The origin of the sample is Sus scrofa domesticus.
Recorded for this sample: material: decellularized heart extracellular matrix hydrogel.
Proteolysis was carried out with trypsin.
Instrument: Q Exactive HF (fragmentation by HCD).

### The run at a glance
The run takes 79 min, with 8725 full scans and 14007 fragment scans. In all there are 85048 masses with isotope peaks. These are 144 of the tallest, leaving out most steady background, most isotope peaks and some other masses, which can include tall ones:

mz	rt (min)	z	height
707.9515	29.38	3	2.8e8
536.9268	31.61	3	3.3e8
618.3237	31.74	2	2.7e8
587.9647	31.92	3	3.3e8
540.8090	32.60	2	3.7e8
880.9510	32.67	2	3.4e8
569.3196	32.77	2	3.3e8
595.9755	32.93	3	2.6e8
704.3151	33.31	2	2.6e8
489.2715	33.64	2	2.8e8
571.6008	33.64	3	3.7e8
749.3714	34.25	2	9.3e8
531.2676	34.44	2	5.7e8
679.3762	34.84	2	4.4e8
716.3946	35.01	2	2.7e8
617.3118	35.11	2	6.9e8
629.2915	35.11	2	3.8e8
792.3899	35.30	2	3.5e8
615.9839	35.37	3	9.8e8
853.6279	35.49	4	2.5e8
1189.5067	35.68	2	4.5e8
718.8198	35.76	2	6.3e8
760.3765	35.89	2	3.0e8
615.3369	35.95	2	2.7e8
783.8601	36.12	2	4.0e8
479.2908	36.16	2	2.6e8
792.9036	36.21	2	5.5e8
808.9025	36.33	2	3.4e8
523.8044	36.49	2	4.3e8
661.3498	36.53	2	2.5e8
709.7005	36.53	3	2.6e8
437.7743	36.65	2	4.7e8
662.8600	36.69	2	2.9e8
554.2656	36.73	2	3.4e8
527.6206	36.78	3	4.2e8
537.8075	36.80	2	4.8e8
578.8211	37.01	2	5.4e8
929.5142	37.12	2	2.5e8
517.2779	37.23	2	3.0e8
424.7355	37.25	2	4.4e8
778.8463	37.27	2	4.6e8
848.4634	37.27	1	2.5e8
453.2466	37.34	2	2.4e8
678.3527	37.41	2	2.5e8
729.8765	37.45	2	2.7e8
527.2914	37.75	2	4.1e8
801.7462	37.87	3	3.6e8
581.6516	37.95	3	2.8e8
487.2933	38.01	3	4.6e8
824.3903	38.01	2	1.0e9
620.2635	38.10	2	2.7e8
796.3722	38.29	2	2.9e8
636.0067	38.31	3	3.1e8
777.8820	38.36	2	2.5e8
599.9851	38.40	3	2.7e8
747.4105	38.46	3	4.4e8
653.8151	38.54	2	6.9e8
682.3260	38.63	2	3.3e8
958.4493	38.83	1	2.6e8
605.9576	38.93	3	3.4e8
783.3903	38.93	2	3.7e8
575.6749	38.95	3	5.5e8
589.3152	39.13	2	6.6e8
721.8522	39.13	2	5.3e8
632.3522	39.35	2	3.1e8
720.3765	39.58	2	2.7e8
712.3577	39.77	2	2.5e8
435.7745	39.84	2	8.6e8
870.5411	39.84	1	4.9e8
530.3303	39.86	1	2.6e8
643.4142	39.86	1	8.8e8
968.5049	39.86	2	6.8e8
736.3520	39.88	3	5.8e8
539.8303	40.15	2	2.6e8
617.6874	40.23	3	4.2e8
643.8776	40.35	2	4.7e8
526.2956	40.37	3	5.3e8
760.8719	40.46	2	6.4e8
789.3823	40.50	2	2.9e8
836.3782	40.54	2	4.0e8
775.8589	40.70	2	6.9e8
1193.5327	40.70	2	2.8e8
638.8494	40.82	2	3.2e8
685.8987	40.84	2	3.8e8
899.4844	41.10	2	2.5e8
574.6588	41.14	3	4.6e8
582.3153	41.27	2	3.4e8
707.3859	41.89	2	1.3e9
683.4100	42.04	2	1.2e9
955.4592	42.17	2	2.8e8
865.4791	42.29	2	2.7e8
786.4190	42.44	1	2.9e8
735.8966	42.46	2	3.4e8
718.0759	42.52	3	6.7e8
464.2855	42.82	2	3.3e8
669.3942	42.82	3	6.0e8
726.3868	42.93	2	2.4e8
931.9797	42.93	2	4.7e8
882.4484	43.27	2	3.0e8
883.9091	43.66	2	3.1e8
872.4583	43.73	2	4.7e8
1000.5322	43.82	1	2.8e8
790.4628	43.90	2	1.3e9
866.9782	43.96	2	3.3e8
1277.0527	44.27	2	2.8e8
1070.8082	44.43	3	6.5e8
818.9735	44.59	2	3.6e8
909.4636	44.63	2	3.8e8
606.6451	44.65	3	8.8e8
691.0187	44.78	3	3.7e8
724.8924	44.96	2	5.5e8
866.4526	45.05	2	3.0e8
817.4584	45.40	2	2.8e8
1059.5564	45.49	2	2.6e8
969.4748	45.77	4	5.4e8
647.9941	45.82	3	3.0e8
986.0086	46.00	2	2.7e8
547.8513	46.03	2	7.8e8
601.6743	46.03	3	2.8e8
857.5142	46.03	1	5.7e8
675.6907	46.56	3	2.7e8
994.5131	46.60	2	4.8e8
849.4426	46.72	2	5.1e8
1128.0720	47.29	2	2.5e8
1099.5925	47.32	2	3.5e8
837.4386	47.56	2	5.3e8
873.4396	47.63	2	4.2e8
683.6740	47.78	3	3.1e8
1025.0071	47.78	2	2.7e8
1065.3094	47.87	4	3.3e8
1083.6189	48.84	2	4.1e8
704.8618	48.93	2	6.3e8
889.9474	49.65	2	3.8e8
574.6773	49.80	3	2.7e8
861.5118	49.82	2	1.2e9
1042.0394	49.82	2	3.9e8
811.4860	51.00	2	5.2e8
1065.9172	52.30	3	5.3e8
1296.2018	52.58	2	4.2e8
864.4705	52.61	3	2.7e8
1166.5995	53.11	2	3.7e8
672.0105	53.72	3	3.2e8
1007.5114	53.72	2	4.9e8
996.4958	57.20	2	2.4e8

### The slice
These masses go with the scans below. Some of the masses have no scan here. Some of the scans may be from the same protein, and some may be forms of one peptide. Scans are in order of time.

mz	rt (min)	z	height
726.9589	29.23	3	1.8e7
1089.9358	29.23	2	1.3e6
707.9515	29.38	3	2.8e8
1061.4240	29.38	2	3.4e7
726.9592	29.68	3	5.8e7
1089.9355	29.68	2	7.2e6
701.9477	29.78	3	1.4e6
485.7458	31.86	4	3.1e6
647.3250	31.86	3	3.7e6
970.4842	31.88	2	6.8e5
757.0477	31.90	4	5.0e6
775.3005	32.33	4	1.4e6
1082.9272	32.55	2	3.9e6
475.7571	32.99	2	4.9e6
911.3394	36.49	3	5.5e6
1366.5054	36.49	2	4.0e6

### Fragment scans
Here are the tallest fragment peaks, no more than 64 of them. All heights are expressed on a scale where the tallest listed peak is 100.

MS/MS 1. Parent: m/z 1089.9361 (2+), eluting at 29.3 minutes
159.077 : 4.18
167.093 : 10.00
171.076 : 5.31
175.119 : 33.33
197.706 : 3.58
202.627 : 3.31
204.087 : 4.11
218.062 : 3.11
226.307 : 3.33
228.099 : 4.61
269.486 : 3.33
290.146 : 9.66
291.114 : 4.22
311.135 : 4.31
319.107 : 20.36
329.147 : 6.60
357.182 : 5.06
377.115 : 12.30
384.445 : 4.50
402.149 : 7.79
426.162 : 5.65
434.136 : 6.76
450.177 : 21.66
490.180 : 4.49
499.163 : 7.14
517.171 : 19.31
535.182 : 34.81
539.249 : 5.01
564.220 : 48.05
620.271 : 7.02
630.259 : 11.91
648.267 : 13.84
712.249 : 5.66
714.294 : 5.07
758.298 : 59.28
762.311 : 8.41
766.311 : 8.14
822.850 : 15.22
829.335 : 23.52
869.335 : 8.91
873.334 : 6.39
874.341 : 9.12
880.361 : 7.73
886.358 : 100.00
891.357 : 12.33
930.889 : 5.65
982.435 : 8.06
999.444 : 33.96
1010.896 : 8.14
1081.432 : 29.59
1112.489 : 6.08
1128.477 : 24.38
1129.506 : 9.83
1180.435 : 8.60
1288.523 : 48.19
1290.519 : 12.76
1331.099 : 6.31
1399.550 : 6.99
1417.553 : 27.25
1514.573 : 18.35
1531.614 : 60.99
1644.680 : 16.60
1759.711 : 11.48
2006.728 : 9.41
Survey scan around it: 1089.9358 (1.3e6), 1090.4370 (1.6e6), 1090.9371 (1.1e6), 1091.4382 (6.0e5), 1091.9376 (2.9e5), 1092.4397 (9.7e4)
Fragment matches:
y(1)+	175.119
y(2)+	290.146
y(3)+	450.177
y(4)+	564.220
y(5)+	758.298
y(6)+	829.335
y(7)+	886.358
y(8)+	999.444
y(9)+	1128.477
y(10)+	1288.523
y(11)+	1417.553
y(12)+	1531.614
y(12)++	766.311
y(13)+	1644.680
y(13)++	822.850
y(14)+	1759.711
y(14)++	880.361
y(15)++	930.889
y(16)++	1010.896
b(2)+	159.077
b(3)+	319.107
b(5)+	535.182
b(6)+	648.267
b(7)+	762.311
b(8)+	891.357
b(10)+	1180.435
y(7)-NH3+	869.335
y(8)-NH3+	982.435
y(11)-H2O+	1399.550
y(12)-NH3+	1514.573
b(4)-H2O+	402.149
b(5)-H2O+	517.171
b(6)-H2O+	630.259
b(8)-H2O+	873.334
b(8)-NH3+	874.341
a(3)+	291.114
a(6)+	620.271
precursor-NH3++	1081.432
int. GC(+57.02)	218.062
int. C(+57.02)TD	377.115
int. GC(+57.02)TD	434.136
Top candidate: TGC(+57.02)TDINEC(+57.02)EIGAH(+57.02)NC(+57.02)DR [strong, 90%]
From: Fibrillin-1 (FBN1, Q9TV36)

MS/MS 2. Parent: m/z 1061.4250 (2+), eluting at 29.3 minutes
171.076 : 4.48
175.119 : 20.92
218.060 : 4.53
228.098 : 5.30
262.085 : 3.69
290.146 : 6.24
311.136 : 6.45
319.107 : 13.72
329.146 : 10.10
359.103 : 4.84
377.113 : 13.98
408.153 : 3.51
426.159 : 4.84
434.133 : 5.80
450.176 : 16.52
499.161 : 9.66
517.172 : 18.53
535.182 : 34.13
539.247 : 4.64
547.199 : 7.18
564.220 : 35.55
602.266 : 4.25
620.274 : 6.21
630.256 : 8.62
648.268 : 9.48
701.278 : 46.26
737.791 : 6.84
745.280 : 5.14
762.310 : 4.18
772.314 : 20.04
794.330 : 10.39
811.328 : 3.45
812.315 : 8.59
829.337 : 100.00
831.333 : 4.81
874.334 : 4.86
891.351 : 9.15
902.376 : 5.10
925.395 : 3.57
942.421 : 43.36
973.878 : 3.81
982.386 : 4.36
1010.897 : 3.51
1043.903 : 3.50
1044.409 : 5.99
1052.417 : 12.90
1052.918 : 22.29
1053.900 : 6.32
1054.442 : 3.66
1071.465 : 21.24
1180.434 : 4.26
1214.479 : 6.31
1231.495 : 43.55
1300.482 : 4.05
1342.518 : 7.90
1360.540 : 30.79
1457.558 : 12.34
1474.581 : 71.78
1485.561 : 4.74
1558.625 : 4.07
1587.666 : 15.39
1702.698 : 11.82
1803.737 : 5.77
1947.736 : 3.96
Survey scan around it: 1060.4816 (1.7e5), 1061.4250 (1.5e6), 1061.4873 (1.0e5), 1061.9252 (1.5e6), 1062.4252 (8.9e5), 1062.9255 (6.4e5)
Against scan 1, the neutral mass is about 57.02 Da lighter. Recurring here: that scan's b(6)+, b(7)+, b(8)+, b(10)+, y(1)+, y(2)+, y(3)+ and y(4)+. Shifted by that mass: that scan's y(5)+ to 701.278, y(6)+ to 772.314, y(7)+ to 829.337, y(8)+ to 942.421, y(9)+ to 1071.465.
Fragment matches:
y(1)+	175.119
y(2)+	290.146
y(3)+	450.176
y(4)+	564.220
y(5)+	701.278
y(6)+	772.314
y(7)+	829.337
y(8)+	942.421
y(9)+	1071.465
y(10)+	1231.495
y(11)+	1360.540
y(12)+	1474.581
y(12)++	737.791
y(13)+	1587.666
y(13)++	794.330
y(14)+	1702.698
y(15)+	1803.737
y(15)++	902.376
y(16)++	982.386
y(17)++	1010.897
b(3)+	319.107
b(5)+	535.182
b(6)+	648.268
b(7)+	762.310
b(8)+	891.351
b(10)+	1180.434
b(14)+	1558.625
b(17)+	1947.736
y(4)-NH3+	547.199
y(7)-H2O+	811.328
y(7)-NH3+	812.315
y(8)-NH3+	925.395
y(9)-NH3+	1054.442
y(10)-NH3+	1214.479
y(11)-H2O+	1342.518
y(12)-NH3+	1457.558
y(16)-NH3++	973.878
b(5)-H2O+	517.172
b(6)-H2O+	630.256
b(7)-NH3+	745.280
b(8)-NH3+	874.334
a(6)+	620.274
precursor-H2O++	1052.417
precursor-NH3++	1052.918
int. GC(+57.02)	218.060
int. C(+57.02)T	262.085
int. C(+57.02)TD-H2O	359.103
int. C(+57.02)TD	377.113
int. GC(+57.02)TD	434.133
Top candidate: TGC(+57.02)TDINEC(+57.02)EIGAHNC(+57.02)DR [very strong, 99%]
From: Fibrillin-1 (FBN1, Q9TV36)

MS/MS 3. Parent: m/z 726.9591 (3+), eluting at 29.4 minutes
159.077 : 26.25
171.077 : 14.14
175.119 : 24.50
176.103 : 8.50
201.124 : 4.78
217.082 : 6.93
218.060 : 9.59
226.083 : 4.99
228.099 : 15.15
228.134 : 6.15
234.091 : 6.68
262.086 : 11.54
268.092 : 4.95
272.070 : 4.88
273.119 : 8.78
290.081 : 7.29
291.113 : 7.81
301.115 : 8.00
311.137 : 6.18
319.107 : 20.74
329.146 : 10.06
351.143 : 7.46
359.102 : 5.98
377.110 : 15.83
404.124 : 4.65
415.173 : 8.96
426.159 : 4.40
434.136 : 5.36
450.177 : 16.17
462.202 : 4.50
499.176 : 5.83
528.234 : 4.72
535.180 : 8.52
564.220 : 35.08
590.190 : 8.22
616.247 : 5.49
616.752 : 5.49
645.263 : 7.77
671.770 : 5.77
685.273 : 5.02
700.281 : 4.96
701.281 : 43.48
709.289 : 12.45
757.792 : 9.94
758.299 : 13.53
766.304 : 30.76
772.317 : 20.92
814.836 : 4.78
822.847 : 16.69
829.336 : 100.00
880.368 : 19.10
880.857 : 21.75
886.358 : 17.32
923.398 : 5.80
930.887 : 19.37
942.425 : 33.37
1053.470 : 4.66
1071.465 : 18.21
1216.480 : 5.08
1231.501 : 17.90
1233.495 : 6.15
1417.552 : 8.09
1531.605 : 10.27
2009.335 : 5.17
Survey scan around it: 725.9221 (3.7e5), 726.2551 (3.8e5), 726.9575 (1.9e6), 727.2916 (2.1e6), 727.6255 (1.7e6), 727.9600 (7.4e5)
Same neutral mass as scan 1, at another charge and at about the same time. A modification may sit on another residue here, which would move the fragments between the two sites. Recurring here: scan 1's y(3)+, y(4)+, y(11)+, y(12)+, y(12)++, y(13)++, y(14)++ and y(15)++.
Fragment matches:
y(1)+	175.119
y(3)+	450.177
y(4)+	564.220
y(5)+	701.281
y(5)++	351.143
y(6)+	772.317
y(7)+	829.336
y(7)++	415.173
y(8)+	942.425
y(9)+	1071.465
y(10)+	1231.501
y(10)++	616.247
y(11)+	1417.552
y(11)++	709.289
y(12)+	1531.605
y(12)++	766.304
y(13)++	822.847
y(14)++	880.368
y(15)++	930.887
b(2)+	159.077
b(3)+	319.107
b(5)+	535.180
y(2)-NH3+	273.119
y(11)-H2O++	700.281
y(12)-NH3++	757.792
a(3)+	291.113
int. TD	217.082
int. GC(+57.02)	218.060
int. IN	228.134
int. C(+57.02)T-CO	234.091
int. C(+57.02)T	262.086
int. C(+57.02)E-H2O	272.070
int. C(+57.02)E	290.081
int. NE(+57.02)	301.115
int. C(+57.02)TD-H2O	359.102
int. C(+57.02)TD	377.110
int. GC(+57.02)TD	434.136
int. NE(+57.02)C(+57.02)E	590.190
y(10)++ iso1	616.752
y(12)-NH3++ iso1	758.299
Top candidate: TGC(+57.02)TDINE(+57.02)C(+57.02)EIGAHNC(+57.02)DR [strong, 90%]
From: Fibrillin-1 (FBN1, Q9TV36)

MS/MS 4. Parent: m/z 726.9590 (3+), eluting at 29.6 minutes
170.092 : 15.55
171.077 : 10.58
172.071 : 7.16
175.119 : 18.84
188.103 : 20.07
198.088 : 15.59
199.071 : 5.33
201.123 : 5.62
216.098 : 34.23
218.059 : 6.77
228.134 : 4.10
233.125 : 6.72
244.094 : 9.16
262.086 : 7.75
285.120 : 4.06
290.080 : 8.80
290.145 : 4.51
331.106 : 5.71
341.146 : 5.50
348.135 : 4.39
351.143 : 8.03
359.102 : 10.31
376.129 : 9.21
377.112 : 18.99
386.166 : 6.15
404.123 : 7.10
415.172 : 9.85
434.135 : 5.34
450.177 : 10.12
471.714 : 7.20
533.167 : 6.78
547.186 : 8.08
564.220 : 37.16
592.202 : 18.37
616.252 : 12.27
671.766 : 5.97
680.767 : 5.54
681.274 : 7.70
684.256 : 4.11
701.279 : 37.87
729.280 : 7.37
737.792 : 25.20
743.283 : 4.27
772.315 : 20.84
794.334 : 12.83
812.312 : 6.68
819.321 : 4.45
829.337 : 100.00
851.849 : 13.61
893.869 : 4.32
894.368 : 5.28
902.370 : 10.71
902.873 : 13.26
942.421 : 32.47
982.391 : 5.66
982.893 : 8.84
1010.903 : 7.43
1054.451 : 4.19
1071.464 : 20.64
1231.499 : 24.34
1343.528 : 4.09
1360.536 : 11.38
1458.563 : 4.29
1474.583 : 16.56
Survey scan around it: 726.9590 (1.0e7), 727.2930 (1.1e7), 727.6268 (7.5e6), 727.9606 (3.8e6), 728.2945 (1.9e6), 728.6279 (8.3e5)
The same precursor as scan 3 and at about the same time. A modification may sit on another residue here, which would move the fragments between the two sites. Shared peaks include scan 3's y(5)++, y(6)+, y(7)+, y(7)++, y(8)+, y(9)+, y(10)+ and y(10)++.
Fragment matches:
y(1)+	175.119
y(2)+	290.145
y(3)+	450.177
y(4)+	564.220
y(5)+	701.279
y(5)++	351.143
y(6)+	772.315
y(7)+	829.337
y(7)++	415.172
y(8)+	942.421
y(8)++	471.714
y(9)+	1071.464
y(10)+	1231.499
y(10)++	616.252
y(11)+	1360.536
y(11)++	680.767
y(12)+	1474.583
y(12)++	737.792
y(13)++	794.334
y(14)++	851.849
y(15)++	902.370
y(16)++	982.391
y(17)++	1010.903
b(2)+	216.098
b(3)+	376.129
b(5)+	592.202
y(5)-NH3+	684.256
y(7)-NH3+	812.312
y(11)-H2O++	671.766
y(12)-NH3++	729.280
b(2)-H2O+	198.088
a(2)+	188.103
a(3)+	348.135
int. GC(+57.02)	218.059
int. IN	228.134
int. NE	244.094
int. C(+57.02)T	262.086
int. EC(+57.02)	290.080
int. C(+57.02)TD-H2O	359.102
int. C(+57.02)TD	377.112
int. NEC(+57.02)	404.123
int. GC(+57.02)TD	434.135
int. NEC(+57.02)E	533.167
y(11)++ iso1	681.274
y(15)++ iso1	902.873
y(16)++ iso1	982.893
Top candidate: (+57.02)-TGC(+57.02)TDINEC(+57.02)EIGAHNC(+57.02)DR [strong, 85%]
From: Fibrillin-1 (FBN1, Q9TV36)

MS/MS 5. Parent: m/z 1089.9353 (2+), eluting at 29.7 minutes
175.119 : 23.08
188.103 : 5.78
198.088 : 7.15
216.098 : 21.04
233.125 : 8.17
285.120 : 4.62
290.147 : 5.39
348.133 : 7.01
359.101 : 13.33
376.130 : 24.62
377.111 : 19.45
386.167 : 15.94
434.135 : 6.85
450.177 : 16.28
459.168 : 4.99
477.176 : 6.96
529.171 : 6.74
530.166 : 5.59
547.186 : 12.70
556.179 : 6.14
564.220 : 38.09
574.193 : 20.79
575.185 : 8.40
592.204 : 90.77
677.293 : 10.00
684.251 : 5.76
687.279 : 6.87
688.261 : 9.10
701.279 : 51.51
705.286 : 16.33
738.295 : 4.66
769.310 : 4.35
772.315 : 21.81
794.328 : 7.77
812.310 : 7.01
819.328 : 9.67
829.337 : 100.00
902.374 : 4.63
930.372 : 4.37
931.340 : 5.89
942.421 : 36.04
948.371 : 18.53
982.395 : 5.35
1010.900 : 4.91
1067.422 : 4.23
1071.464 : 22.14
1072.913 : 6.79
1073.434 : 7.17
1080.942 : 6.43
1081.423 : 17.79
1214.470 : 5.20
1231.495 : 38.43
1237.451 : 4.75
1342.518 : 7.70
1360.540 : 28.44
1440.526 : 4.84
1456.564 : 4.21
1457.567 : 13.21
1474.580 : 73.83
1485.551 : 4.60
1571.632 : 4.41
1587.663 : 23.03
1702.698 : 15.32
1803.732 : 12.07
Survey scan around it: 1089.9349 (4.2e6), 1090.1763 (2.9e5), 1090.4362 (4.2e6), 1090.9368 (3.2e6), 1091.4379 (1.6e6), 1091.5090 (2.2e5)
The same neutral mass as scan 3, at another charge and at about the same time. A modification may sit on another residue here, which would move the fragments between the two sites. Shared peaks include that scan's y(3)+, y(4)+, y(5)+, y(6)+, y(7)+, y(8)+, y(9)+ and y(10)+.
Fragment matches:
y(1)+	175.119
y(2)+	290.147
y(3)+	450.177
y(4)+	564.220
y(5)+	701.279
y(6)+	772.315
y(7)+	829.337
y(8)+	942.421
y(9)+	1071.464
y(10)+	1231.495
y(11)+	1360.540
y(12)+	1474.580
y(13)+	1587.663
y(13)++	794.328
y(14)+	1702.698
y(15)+	1803.732
y(15)++	902.374
y(16)++	982.395
y(17)++	1010.900
b(2)+	216.098
b(3)+	376.130
b(4)+	477.176
b(5)+	592.204
b(6)+	705.286
b(7)+	819.328
b(8)+	948.371
b(10)+	1237.451
y(5)-NH3+	684.251
y(7)-NH3+	812.310
y(10)-NH3+	1214.470
y(11)-H2O+	1342.518
y(12)-H2O+	1456.564
y(12)-NH3+	1457.567
b(2)-H2O+	198.088
b(4)-H2O+	459.168
b(5)-H2O+	574.193
b(6)-H2O+	687.279
b(8)-NH3+	931.340
a(2)+	188.103
a(3)+	348.133
a(6)+	677.293
precursor-NH3++	1081.423
int. C(+57.02)TD-H2O	359.101
int. C(+57.02)TD	377.111
int. GC(+57.02)TD	434.135
Top candidate: (+57.02)-TGC(+57.02)TDINEC(+57.02)EIGAHNC(+57.02)DR [strong, 85%]
From: Fibrillin-1 (FBN1, Q9TV36)

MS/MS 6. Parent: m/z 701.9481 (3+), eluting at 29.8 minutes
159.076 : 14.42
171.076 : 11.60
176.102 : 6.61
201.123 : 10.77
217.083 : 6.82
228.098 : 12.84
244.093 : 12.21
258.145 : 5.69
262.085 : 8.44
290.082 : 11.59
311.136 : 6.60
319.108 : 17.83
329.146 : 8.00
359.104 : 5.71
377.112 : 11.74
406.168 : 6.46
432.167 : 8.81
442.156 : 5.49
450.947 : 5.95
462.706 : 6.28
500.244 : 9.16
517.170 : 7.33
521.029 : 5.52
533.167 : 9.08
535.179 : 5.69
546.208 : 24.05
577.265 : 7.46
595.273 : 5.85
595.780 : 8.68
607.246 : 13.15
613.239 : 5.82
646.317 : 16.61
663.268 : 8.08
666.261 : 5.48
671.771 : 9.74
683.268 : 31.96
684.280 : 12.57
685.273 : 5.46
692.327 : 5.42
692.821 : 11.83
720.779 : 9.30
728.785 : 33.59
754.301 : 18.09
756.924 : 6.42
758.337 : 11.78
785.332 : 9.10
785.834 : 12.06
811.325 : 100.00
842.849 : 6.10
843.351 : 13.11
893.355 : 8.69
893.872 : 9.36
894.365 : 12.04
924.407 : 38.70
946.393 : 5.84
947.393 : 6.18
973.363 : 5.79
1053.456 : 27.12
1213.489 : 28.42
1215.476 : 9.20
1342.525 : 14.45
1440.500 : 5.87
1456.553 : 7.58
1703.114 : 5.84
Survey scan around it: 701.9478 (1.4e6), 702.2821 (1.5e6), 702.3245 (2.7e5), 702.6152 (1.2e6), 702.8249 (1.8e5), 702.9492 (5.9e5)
Compared with scan 2, the neutral mass is about 18.01 Da lighter. Recurring here: that scan's b(3)+ and b(5)+. Shifted by that mass: that scan's y(3)+ to 432.167, y(4)+ to 546.208, y(5)+ to 683.268, y(6)+ to 754.301, y(7)+ to 811.325.
Fragment matches:
y(3)+	432.167
y(4)+	546.208
y(5)+	683.268
y(6)+	754.301
y(7)+	811.325
y(7)++	406.168
y(8)+	924.407
y(8)++	462.706
y(9)+	1053.456
y(10)+	1213.489
y(10)++	607.246
y(11)+	1342.525
y(11)++	671.771
y(12)+	1456.553
y(12)++	728.785
y(13)++	785.332
y(14)++	842.849
y(15)++	893.355
b(2)+	159.076
b(3)+	319.108
b(5)+	535.179
b(5)-H2O+	517.170
int. TD	217.083
int. NE	244.093
int. C(+57.02)T	262.085
int. EC(+57.02)	290.082
int. C(+57.02)TD-H2O	359.104
int. C(+57.02)TD	377.112
int. NEC(+57.02)E	533.167
y(13)++ iso1	785.834
Top candidate: TGC(+57.02)TDINEC(+57.02)EIGAHNC(+57.02)D(-18.01)R [strong, 90%]
From: Fibrillin-1 (FBN1, Q9TV36)

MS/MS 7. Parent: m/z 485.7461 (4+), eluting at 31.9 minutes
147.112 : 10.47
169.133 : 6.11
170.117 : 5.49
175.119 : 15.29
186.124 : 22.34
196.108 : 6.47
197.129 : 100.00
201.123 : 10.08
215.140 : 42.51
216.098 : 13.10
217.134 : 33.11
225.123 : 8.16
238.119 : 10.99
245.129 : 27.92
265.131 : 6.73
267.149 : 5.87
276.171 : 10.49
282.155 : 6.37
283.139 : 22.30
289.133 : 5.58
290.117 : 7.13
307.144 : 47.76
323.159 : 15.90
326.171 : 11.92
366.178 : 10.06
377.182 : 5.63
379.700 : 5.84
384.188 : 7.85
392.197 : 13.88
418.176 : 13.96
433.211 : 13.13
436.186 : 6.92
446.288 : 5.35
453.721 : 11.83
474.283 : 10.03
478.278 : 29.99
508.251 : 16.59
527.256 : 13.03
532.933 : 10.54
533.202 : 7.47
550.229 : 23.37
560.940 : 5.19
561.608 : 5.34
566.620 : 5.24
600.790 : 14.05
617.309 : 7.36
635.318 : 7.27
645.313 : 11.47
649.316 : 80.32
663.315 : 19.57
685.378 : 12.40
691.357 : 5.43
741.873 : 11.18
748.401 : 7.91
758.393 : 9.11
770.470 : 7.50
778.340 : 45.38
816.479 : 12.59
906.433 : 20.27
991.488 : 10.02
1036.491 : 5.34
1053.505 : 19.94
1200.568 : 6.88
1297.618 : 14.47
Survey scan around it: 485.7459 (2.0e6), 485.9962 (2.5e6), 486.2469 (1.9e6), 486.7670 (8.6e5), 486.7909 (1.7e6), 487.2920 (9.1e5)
Fragment matches:
y(1)+	147.112
y(2)+	307.144
y(3)+	436.186
y(4)+	550.229
y(5)+	663.315
y(6)+	778.340
y(7)+	906.433
y(7)++	453.721
y(8)+	1053.505
y(8)++	527.256
y(9)+	1200.568
y(9)++	600.790
y(10)+	1297.618
y(10)++	649.316
y(10)+++	433.211
y(12)++	741.873
y(13)+++	532.933
y(14)+++	566.620
y(2)-H2O+	289.133
y(2)-NH3+	290.117
y(3)-H2O+	418.176
y(4)-NH3+	533.202
y(5)-H2O++	323.159
b(2)-H2O+	225.123
b(3)-H2O+	326.171
a(2)+	215.140
int. GK	186.124
int. TN	216.098
int. PF-CO	217.134
int. PF	245.129
int. FK	276.171
int. PFF	392.197
int. PFFKD	635.318
int. PFFKDI	748.401
Top candidate: EITNGKPFFKDINEC(+57.02)K [very strong, 99%]
From: Fibrillin-1 (FBN1, Q9TV36)

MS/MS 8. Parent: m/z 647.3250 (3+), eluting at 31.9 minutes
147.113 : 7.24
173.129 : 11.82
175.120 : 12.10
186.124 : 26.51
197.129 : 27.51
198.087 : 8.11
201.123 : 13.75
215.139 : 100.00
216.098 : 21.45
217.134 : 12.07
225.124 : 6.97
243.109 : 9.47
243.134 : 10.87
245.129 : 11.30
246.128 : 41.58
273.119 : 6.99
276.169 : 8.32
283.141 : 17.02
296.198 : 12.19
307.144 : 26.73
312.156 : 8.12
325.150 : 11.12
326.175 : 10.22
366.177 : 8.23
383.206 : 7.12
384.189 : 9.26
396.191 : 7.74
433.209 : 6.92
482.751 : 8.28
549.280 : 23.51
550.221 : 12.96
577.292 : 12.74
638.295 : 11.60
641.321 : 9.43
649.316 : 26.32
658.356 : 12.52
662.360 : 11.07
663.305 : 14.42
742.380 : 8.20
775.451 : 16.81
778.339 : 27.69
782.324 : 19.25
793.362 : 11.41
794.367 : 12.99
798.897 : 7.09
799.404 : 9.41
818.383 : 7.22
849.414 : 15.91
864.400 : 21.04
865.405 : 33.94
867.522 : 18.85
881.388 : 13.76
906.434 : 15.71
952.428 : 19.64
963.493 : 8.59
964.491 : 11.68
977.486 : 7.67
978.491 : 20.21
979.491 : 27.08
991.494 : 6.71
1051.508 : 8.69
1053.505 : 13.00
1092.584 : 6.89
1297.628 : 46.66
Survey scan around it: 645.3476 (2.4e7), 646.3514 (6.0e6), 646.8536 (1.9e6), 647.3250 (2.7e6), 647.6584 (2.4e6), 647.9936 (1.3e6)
Same neutral mass as scan 7, in a different charge state and at about the same time. Shared peaks include scan 7's y(2)+, y(4)+, y(5)+, y(6)+, y(7)+, y(8)+, y(10)+ and y(10)++.
Fragment matches:
y(1)+	147.113
y(2)+	307.144
y(4)+	550.221
y(5)+	663.305
y(6)+	778.339
y(7)+	906.434
y(8)+	1053.505
y(10)+	1297.628
y(10)++	649.316
y(13)++	798.897
y(14)++	849.414
b(2)+	243.134
b(2)-H2O+	225.124
b(3)-H2O+	326.175
a(2)+	215.139
precursor-H2O+++	641.321
int. TNG	273.119
y(13)++ iso1	799.404
Top candidate: EITNGKPFFKDINEC(+57.02)K [very strong, 99%]
From: Fibrillin-1 (FBN1, Q9TV36)

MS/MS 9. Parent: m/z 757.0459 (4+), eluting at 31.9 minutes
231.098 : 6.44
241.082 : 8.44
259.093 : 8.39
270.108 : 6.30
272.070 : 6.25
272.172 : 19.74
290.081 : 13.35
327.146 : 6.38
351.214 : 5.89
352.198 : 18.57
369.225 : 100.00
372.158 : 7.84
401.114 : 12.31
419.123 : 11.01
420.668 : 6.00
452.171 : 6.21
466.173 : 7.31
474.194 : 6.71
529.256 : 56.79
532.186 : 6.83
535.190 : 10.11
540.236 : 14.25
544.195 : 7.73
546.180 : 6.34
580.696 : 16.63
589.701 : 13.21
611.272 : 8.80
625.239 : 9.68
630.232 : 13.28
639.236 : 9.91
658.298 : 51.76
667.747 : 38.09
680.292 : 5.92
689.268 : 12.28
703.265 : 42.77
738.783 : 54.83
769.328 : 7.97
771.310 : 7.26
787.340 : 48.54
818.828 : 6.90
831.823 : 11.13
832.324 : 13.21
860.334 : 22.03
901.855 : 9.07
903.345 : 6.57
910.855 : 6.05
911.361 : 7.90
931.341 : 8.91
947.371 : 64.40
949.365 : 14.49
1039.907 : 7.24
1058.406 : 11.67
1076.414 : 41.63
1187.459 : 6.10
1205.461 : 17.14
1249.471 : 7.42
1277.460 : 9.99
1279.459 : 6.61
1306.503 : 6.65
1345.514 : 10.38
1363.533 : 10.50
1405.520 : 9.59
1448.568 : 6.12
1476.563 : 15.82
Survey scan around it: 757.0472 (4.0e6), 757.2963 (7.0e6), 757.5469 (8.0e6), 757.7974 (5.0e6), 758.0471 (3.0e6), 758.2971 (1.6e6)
Fragment matches:
y(2)+	272.172
y(3)+	369.225
y(4)+	529.256
y(5)+	658.298
y(6)+	787.340
y(7)+	947.371
y(7)++	474.194
y(8)+	1076.414
y(9)+	1205.461
y(10)+	1306.503
y(11)+	1363.533
b(4)+	540.236
b(5)+	611.272
b(6)+	771.310
b(7)+	931.341
b(7)++	466.173
b(8)++	546.180
b(9)++	589.701
b(10)+	1277.460
b(10)++	639.236
b(11)++	667.747
b(12)+	1405.520
b(12)++	703.265
b(13)+	1476.563
b(13)++	738.783
b(14)++	831.823
b(15)++	860.334
b(16)++	910.855
b(18)++	1039.907
y(3)-H2O+	351.214
y(3)-NH3+	352.198
y(6)-H2O+	769.328
y(8)-H2O+	1058.406
y(11)-H2O+	1345.514
b(9)-H2O++	580.696
b(10)-H2O++	630.232
b(16)-H2O++	901.855
a(7)+	903.345
a(10)+	1249.471
a(13)+	1448.568
int. TE	231.098
int. EE-H2O	241.082
int. EE	259.093
int. EC(+57.02)-H2O	272.070
int. EC(+57.02)	290.081
int. EEC(+57.02)-H2O	401.114
int. EEC(+57.02)	419.123
b(14)++ iso1	832.324
b(16)++ iso1	911.361
Top candidate: HRMDAC(+57.02)C(+57.02)C(+57.02)SVGAAWGTEEC(+57.02)EEC(+57.02)PPR [very strong, 99%]
From: Fibrillin-1 (FBN1, Q9TV36)

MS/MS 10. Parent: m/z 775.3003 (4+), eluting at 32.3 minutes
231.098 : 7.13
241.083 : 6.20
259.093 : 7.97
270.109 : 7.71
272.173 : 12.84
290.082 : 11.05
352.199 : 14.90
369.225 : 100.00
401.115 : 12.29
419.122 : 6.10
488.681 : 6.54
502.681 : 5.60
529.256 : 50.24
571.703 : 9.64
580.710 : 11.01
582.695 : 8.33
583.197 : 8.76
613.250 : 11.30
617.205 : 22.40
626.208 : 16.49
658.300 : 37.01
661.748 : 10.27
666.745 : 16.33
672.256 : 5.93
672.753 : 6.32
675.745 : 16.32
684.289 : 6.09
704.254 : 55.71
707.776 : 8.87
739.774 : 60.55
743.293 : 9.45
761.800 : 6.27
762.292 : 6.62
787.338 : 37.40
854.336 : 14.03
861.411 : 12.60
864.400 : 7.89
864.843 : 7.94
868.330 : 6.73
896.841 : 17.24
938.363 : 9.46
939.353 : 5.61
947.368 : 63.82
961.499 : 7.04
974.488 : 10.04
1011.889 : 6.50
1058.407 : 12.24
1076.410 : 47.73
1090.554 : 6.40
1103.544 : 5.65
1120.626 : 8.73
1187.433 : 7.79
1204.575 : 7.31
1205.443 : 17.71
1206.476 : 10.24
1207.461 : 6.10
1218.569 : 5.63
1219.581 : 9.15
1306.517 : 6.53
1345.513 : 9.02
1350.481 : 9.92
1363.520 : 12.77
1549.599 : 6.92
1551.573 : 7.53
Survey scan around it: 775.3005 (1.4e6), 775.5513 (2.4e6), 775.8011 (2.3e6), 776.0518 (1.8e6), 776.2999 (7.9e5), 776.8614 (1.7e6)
Fragment matches:
y(2)+	272.173
y(3)+	369.225
y(4)+	529.256
y(5)+	658.300
y(6)+	787.338
y(7)+	947.368
y(8)+	1076.410
y(9)+	1205.443
y(10)+	1306.517
y(11)+	1363.520
b(4)+	613.250
b(5)+	684.289
b(7)++	502.681
b(8)++	582.695
b(9)++	626.208
b(10)+	1350.481
b(10)++	675.745
b(11)++	704.254
b(12)++	739.774
b(13)+	1549.599
b(14)++	868.330
b(15)++	896.841
b(17)++	1011.889
y(3)-NH3+	352.199
y(8)-H2O+	1058.407
y(9)-H2O+	1187.433
y(11)-H2O+	1345.513
b(9)-H2O++	617.205
b(10)-H2O++	666.745
b(16)-H2O++	938.363
int. TE	231.098
int. EE-H2O	241.083
int. EE	259.093
int. EC(+57.02)	290.082
int. EEC(+57.02)-H2O	401.115
int. EEC(+57.02)	419.122
b(8)++ iso1	583.197
Top candidate: H(+57.02)RM(+15.99)DAC(+57.02)C(+57.02)C(+57.02)SVGAAWGTEEC(+57.02)EEC(+57.02)PPR [weak, 50%] or (+57.02)-HRM(+15.99)DAC(+57.02)C(+57.02)C(+57.02)SVGAAWGTEEC(+57.02)EEC(+57.02)PPR [very weak, 15%]
The doubt is over which residue is modified.
From: Fibrillin-1 (FBN1, Q9TV36), if the peptide is right

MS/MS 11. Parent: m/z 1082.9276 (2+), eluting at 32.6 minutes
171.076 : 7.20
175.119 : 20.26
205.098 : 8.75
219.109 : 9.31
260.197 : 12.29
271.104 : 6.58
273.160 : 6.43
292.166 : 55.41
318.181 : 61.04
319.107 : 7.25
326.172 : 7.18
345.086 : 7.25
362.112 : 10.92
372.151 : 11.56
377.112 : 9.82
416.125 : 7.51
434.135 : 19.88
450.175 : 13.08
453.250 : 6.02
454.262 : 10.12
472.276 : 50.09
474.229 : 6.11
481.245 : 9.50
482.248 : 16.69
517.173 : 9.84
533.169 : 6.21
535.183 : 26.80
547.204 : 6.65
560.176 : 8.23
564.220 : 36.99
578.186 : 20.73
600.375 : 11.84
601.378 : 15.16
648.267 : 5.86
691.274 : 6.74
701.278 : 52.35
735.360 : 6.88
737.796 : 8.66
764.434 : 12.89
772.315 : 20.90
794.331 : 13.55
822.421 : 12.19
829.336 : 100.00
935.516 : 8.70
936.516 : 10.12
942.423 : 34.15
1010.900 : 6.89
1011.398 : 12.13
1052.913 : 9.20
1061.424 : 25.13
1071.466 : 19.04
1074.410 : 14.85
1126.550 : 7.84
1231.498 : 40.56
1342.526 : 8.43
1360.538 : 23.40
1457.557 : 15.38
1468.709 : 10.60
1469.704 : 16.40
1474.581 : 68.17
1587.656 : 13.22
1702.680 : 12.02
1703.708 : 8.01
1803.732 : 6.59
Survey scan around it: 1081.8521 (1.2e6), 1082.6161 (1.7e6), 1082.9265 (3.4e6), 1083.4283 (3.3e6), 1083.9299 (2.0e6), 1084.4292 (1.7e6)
Relative to scan 4, this peptide measures about 14.01 Da lighter. Recurring here: scan 4's y(8)+, y(9)+, y(10)+, y(11)+, y(12)+, y(12)++, y(13)++ and y(17)++. Moved by the same mass: that scan's b(3)+ to 362.112, b(5)+ to 578.186.
Fragment matches:
y(1)+	175.119
y(3)+	450.175
y(4)+	564.220
y(5)+	701.278
y(6)+	772.315
y(7)+	829.336
y(8)+	942.423
y(9)+	1071.466
y(10)+	1231.498
y(11)+	1360.538
y(12)+	1474.581
y(12)++	737.796
y(13)+	1587.656
y(13)++	794.331
y(14)+	1702.680
y(15)+	1803.732
y(17)++	1010.900
b(3)+	362.112
b(5)+	578.186
b(6)+	691.274
y(11)-H2O+	1342.526
y(12)-NH3+	1457.557
b(5)-H2O+	560.176
precursor-NH3++	1074.410
int. GC(+57.02)T	319.107
int. C(+57.02)TD	377.112
int. GC(+57.02)TD	434.135
int. NEC(+57.02)E	533.169
y(17)++ iso1	1011.398
Top candidate: (+43.01)-TGC(+57.02)TDINEC(+57.02)EIGAHNC(+57.02)DR [moderate, 80%]
From: Fibrillin-1 (FBN1, Q9TV36), if the peptide is right

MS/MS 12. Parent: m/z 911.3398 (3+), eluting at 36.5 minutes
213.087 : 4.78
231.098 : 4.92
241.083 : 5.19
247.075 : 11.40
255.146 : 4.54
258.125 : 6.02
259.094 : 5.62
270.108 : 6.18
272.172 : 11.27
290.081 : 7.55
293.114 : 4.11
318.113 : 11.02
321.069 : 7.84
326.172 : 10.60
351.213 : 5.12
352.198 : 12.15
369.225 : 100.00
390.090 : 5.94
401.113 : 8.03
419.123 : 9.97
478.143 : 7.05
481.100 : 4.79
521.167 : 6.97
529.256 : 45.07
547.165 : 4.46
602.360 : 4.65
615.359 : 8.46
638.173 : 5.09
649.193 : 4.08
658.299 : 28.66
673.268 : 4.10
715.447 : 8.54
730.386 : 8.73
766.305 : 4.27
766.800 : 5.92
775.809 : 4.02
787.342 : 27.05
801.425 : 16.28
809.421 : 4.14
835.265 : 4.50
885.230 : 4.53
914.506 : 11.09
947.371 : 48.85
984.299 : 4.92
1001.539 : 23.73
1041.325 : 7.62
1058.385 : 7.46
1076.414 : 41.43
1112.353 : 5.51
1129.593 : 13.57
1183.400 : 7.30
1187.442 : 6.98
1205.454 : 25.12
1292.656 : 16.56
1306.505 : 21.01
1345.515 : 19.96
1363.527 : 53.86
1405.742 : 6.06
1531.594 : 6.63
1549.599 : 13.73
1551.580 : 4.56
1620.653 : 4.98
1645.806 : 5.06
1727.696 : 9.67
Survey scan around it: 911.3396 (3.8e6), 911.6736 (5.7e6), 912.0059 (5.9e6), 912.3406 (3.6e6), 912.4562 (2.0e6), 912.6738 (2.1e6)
Compared with scan 9, this peptide measures about 293.16 Da lighter. Shared peaks include scan 9's y(4)+, y(5)+, y(6)+, y(7)+, y(8)+, y(9)+, y(10)+ and y(11)+. Moved by the same mass: that scan's b(4)+ to 247.075 (b(2)+ here), b(5)+ to 318.113 (b(3)+ here), b(6)+ to 478.143 (b(4)+ here), b(7)+ to 638.173 (b(5)+ here), b(10)+ to 984.299 (b(8)+ here).
Fragment matches:
y(2)+	272.172
y(3)+	369.225
y(4)+	529.256
y(5)+	658.299
y(6)+	787.342
y(7)+	947.371
y(8)+	1076.414
y(9)+	1205.454
y(10)+	1306.505
y(11)+	1363.527
y(12)+	1549.599
y(13)+	1620.653
b(2)+	247.075
b(3)+	318.113
b(4)+	478.143
b(5)+	638.173
b(7)+	885.230
b(8)+	984.299
b(9)+	1041.325
b(10)+	1112.353
b(11)+	1183.400
y(2)-NH3+	255.146
y(3)-H2O+	351.213
y(3)-NH3+	352.198
y(9)-H2O+	1187.442
y(11)-H2O+	1345.515
y(11)-H2O++	673.268
y(12)-H2O+	1531.594
y(12)-H2O++	766.305
y(12)-NH3++	766.800
int. TE-H2O	213.087
int. TE	231.098
int. EE-H2O	241.083
int. AW	258.125
int. EE	259.094
int. EC(+57.02)	290.081
int. C(+57.02)C(+57.02)	321.069
int. EEC(+57.02)-H2O	401.113
int. EEC(+57.02)	419.123
int. C(+57.02)C(+57.02)C(+57.02)	481.100
Top candidate: MDAC(+57.02)C(+57.02)C(+57.02)SVGAAWGTEEC(+57.02)EEC(+57.02)PPR [very strong, 99%]
From: Fibrillin-1 (FBN1, Q9TV36)

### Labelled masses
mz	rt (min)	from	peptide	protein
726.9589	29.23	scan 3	TGC(+57.02)TDINE(+57.02)C(+57.02)EIGAHNC(+57.02)DR	FBN1
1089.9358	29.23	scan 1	TGC(+57.02)TDINEC(+57.02)EIGAH(+57.02)NC(+57.02)DR	FBN1
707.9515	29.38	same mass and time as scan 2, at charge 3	TGC(+57.02)TDINEC(+57.02)EIGAHNC(+57.02)DR	FBN1
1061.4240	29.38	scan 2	TGC(+57.02)TDINEC(+57.02)EIGAHNC(+57.02)DR	FBN1
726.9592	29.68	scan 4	(+57.02)-TGC(+57.02)TDINEC(+57.02)EIGAHNC(+57.02)DR	FBN1
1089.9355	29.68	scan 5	(+57.02)-TGC(+57.02)TDINEC(+57.02)EIGAHNC(+57.02)DR	FBN1
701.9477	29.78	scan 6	TGC(+57.02)TDINEC(+57.02)EIGAHNC(+57.02)D(-18.01)R	FBN1
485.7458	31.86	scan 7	EITNGKPFFKDINEC(+57.02)K	FBN1
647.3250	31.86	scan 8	EITNGKPFFKDINEC(+57.02)K	FBN1
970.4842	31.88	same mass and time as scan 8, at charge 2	EITNGKPFFKDINEC(+57.02)K	FBN1
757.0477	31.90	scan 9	HRMDAC(+57.02)C(+57.02)C(+57.02)SVGAAWGTEEC(+57.02)EEC(+57.02)PPR	FBN1
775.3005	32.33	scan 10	H(+57.02)RM(+15.99)DAC(+57.02)C(+57.02)C(+57.02)SVGAAWGTEEC(+57.02)EEC(+57.02)PPR (only a guess)	FBN1, if the peptide is right
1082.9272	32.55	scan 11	(+43.01)-TGC(+57.02)TDINEC(+57.02)EIGAHNC(+57.02)DR (uncertain)	FBN1, if the peptide is right
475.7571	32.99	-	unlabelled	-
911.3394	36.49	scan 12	MDAC(+57.02)C(+57.02)C(+57.02)SVGAAWGTEEC(+57.02)EEC(+57.02)PPR	FBN1
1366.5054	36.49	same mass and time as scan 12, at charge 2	MDAC(+57.02)C(+57.02)C(+57.02)SVGAAWGTEEC(+57.02)EEC(+57.02)PPR	FBN1

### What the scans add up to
- Scans 1, 2, 3, 4, 5, 6, 7, 8, 9 and 12: 4 peptides of Fibrillin-1 (FBN1, Q9TV36). These scans cover residues 975-999, 1018-1033 and 1318-1335 of its 2871 residues. Scans 10 and 11 may belong here too.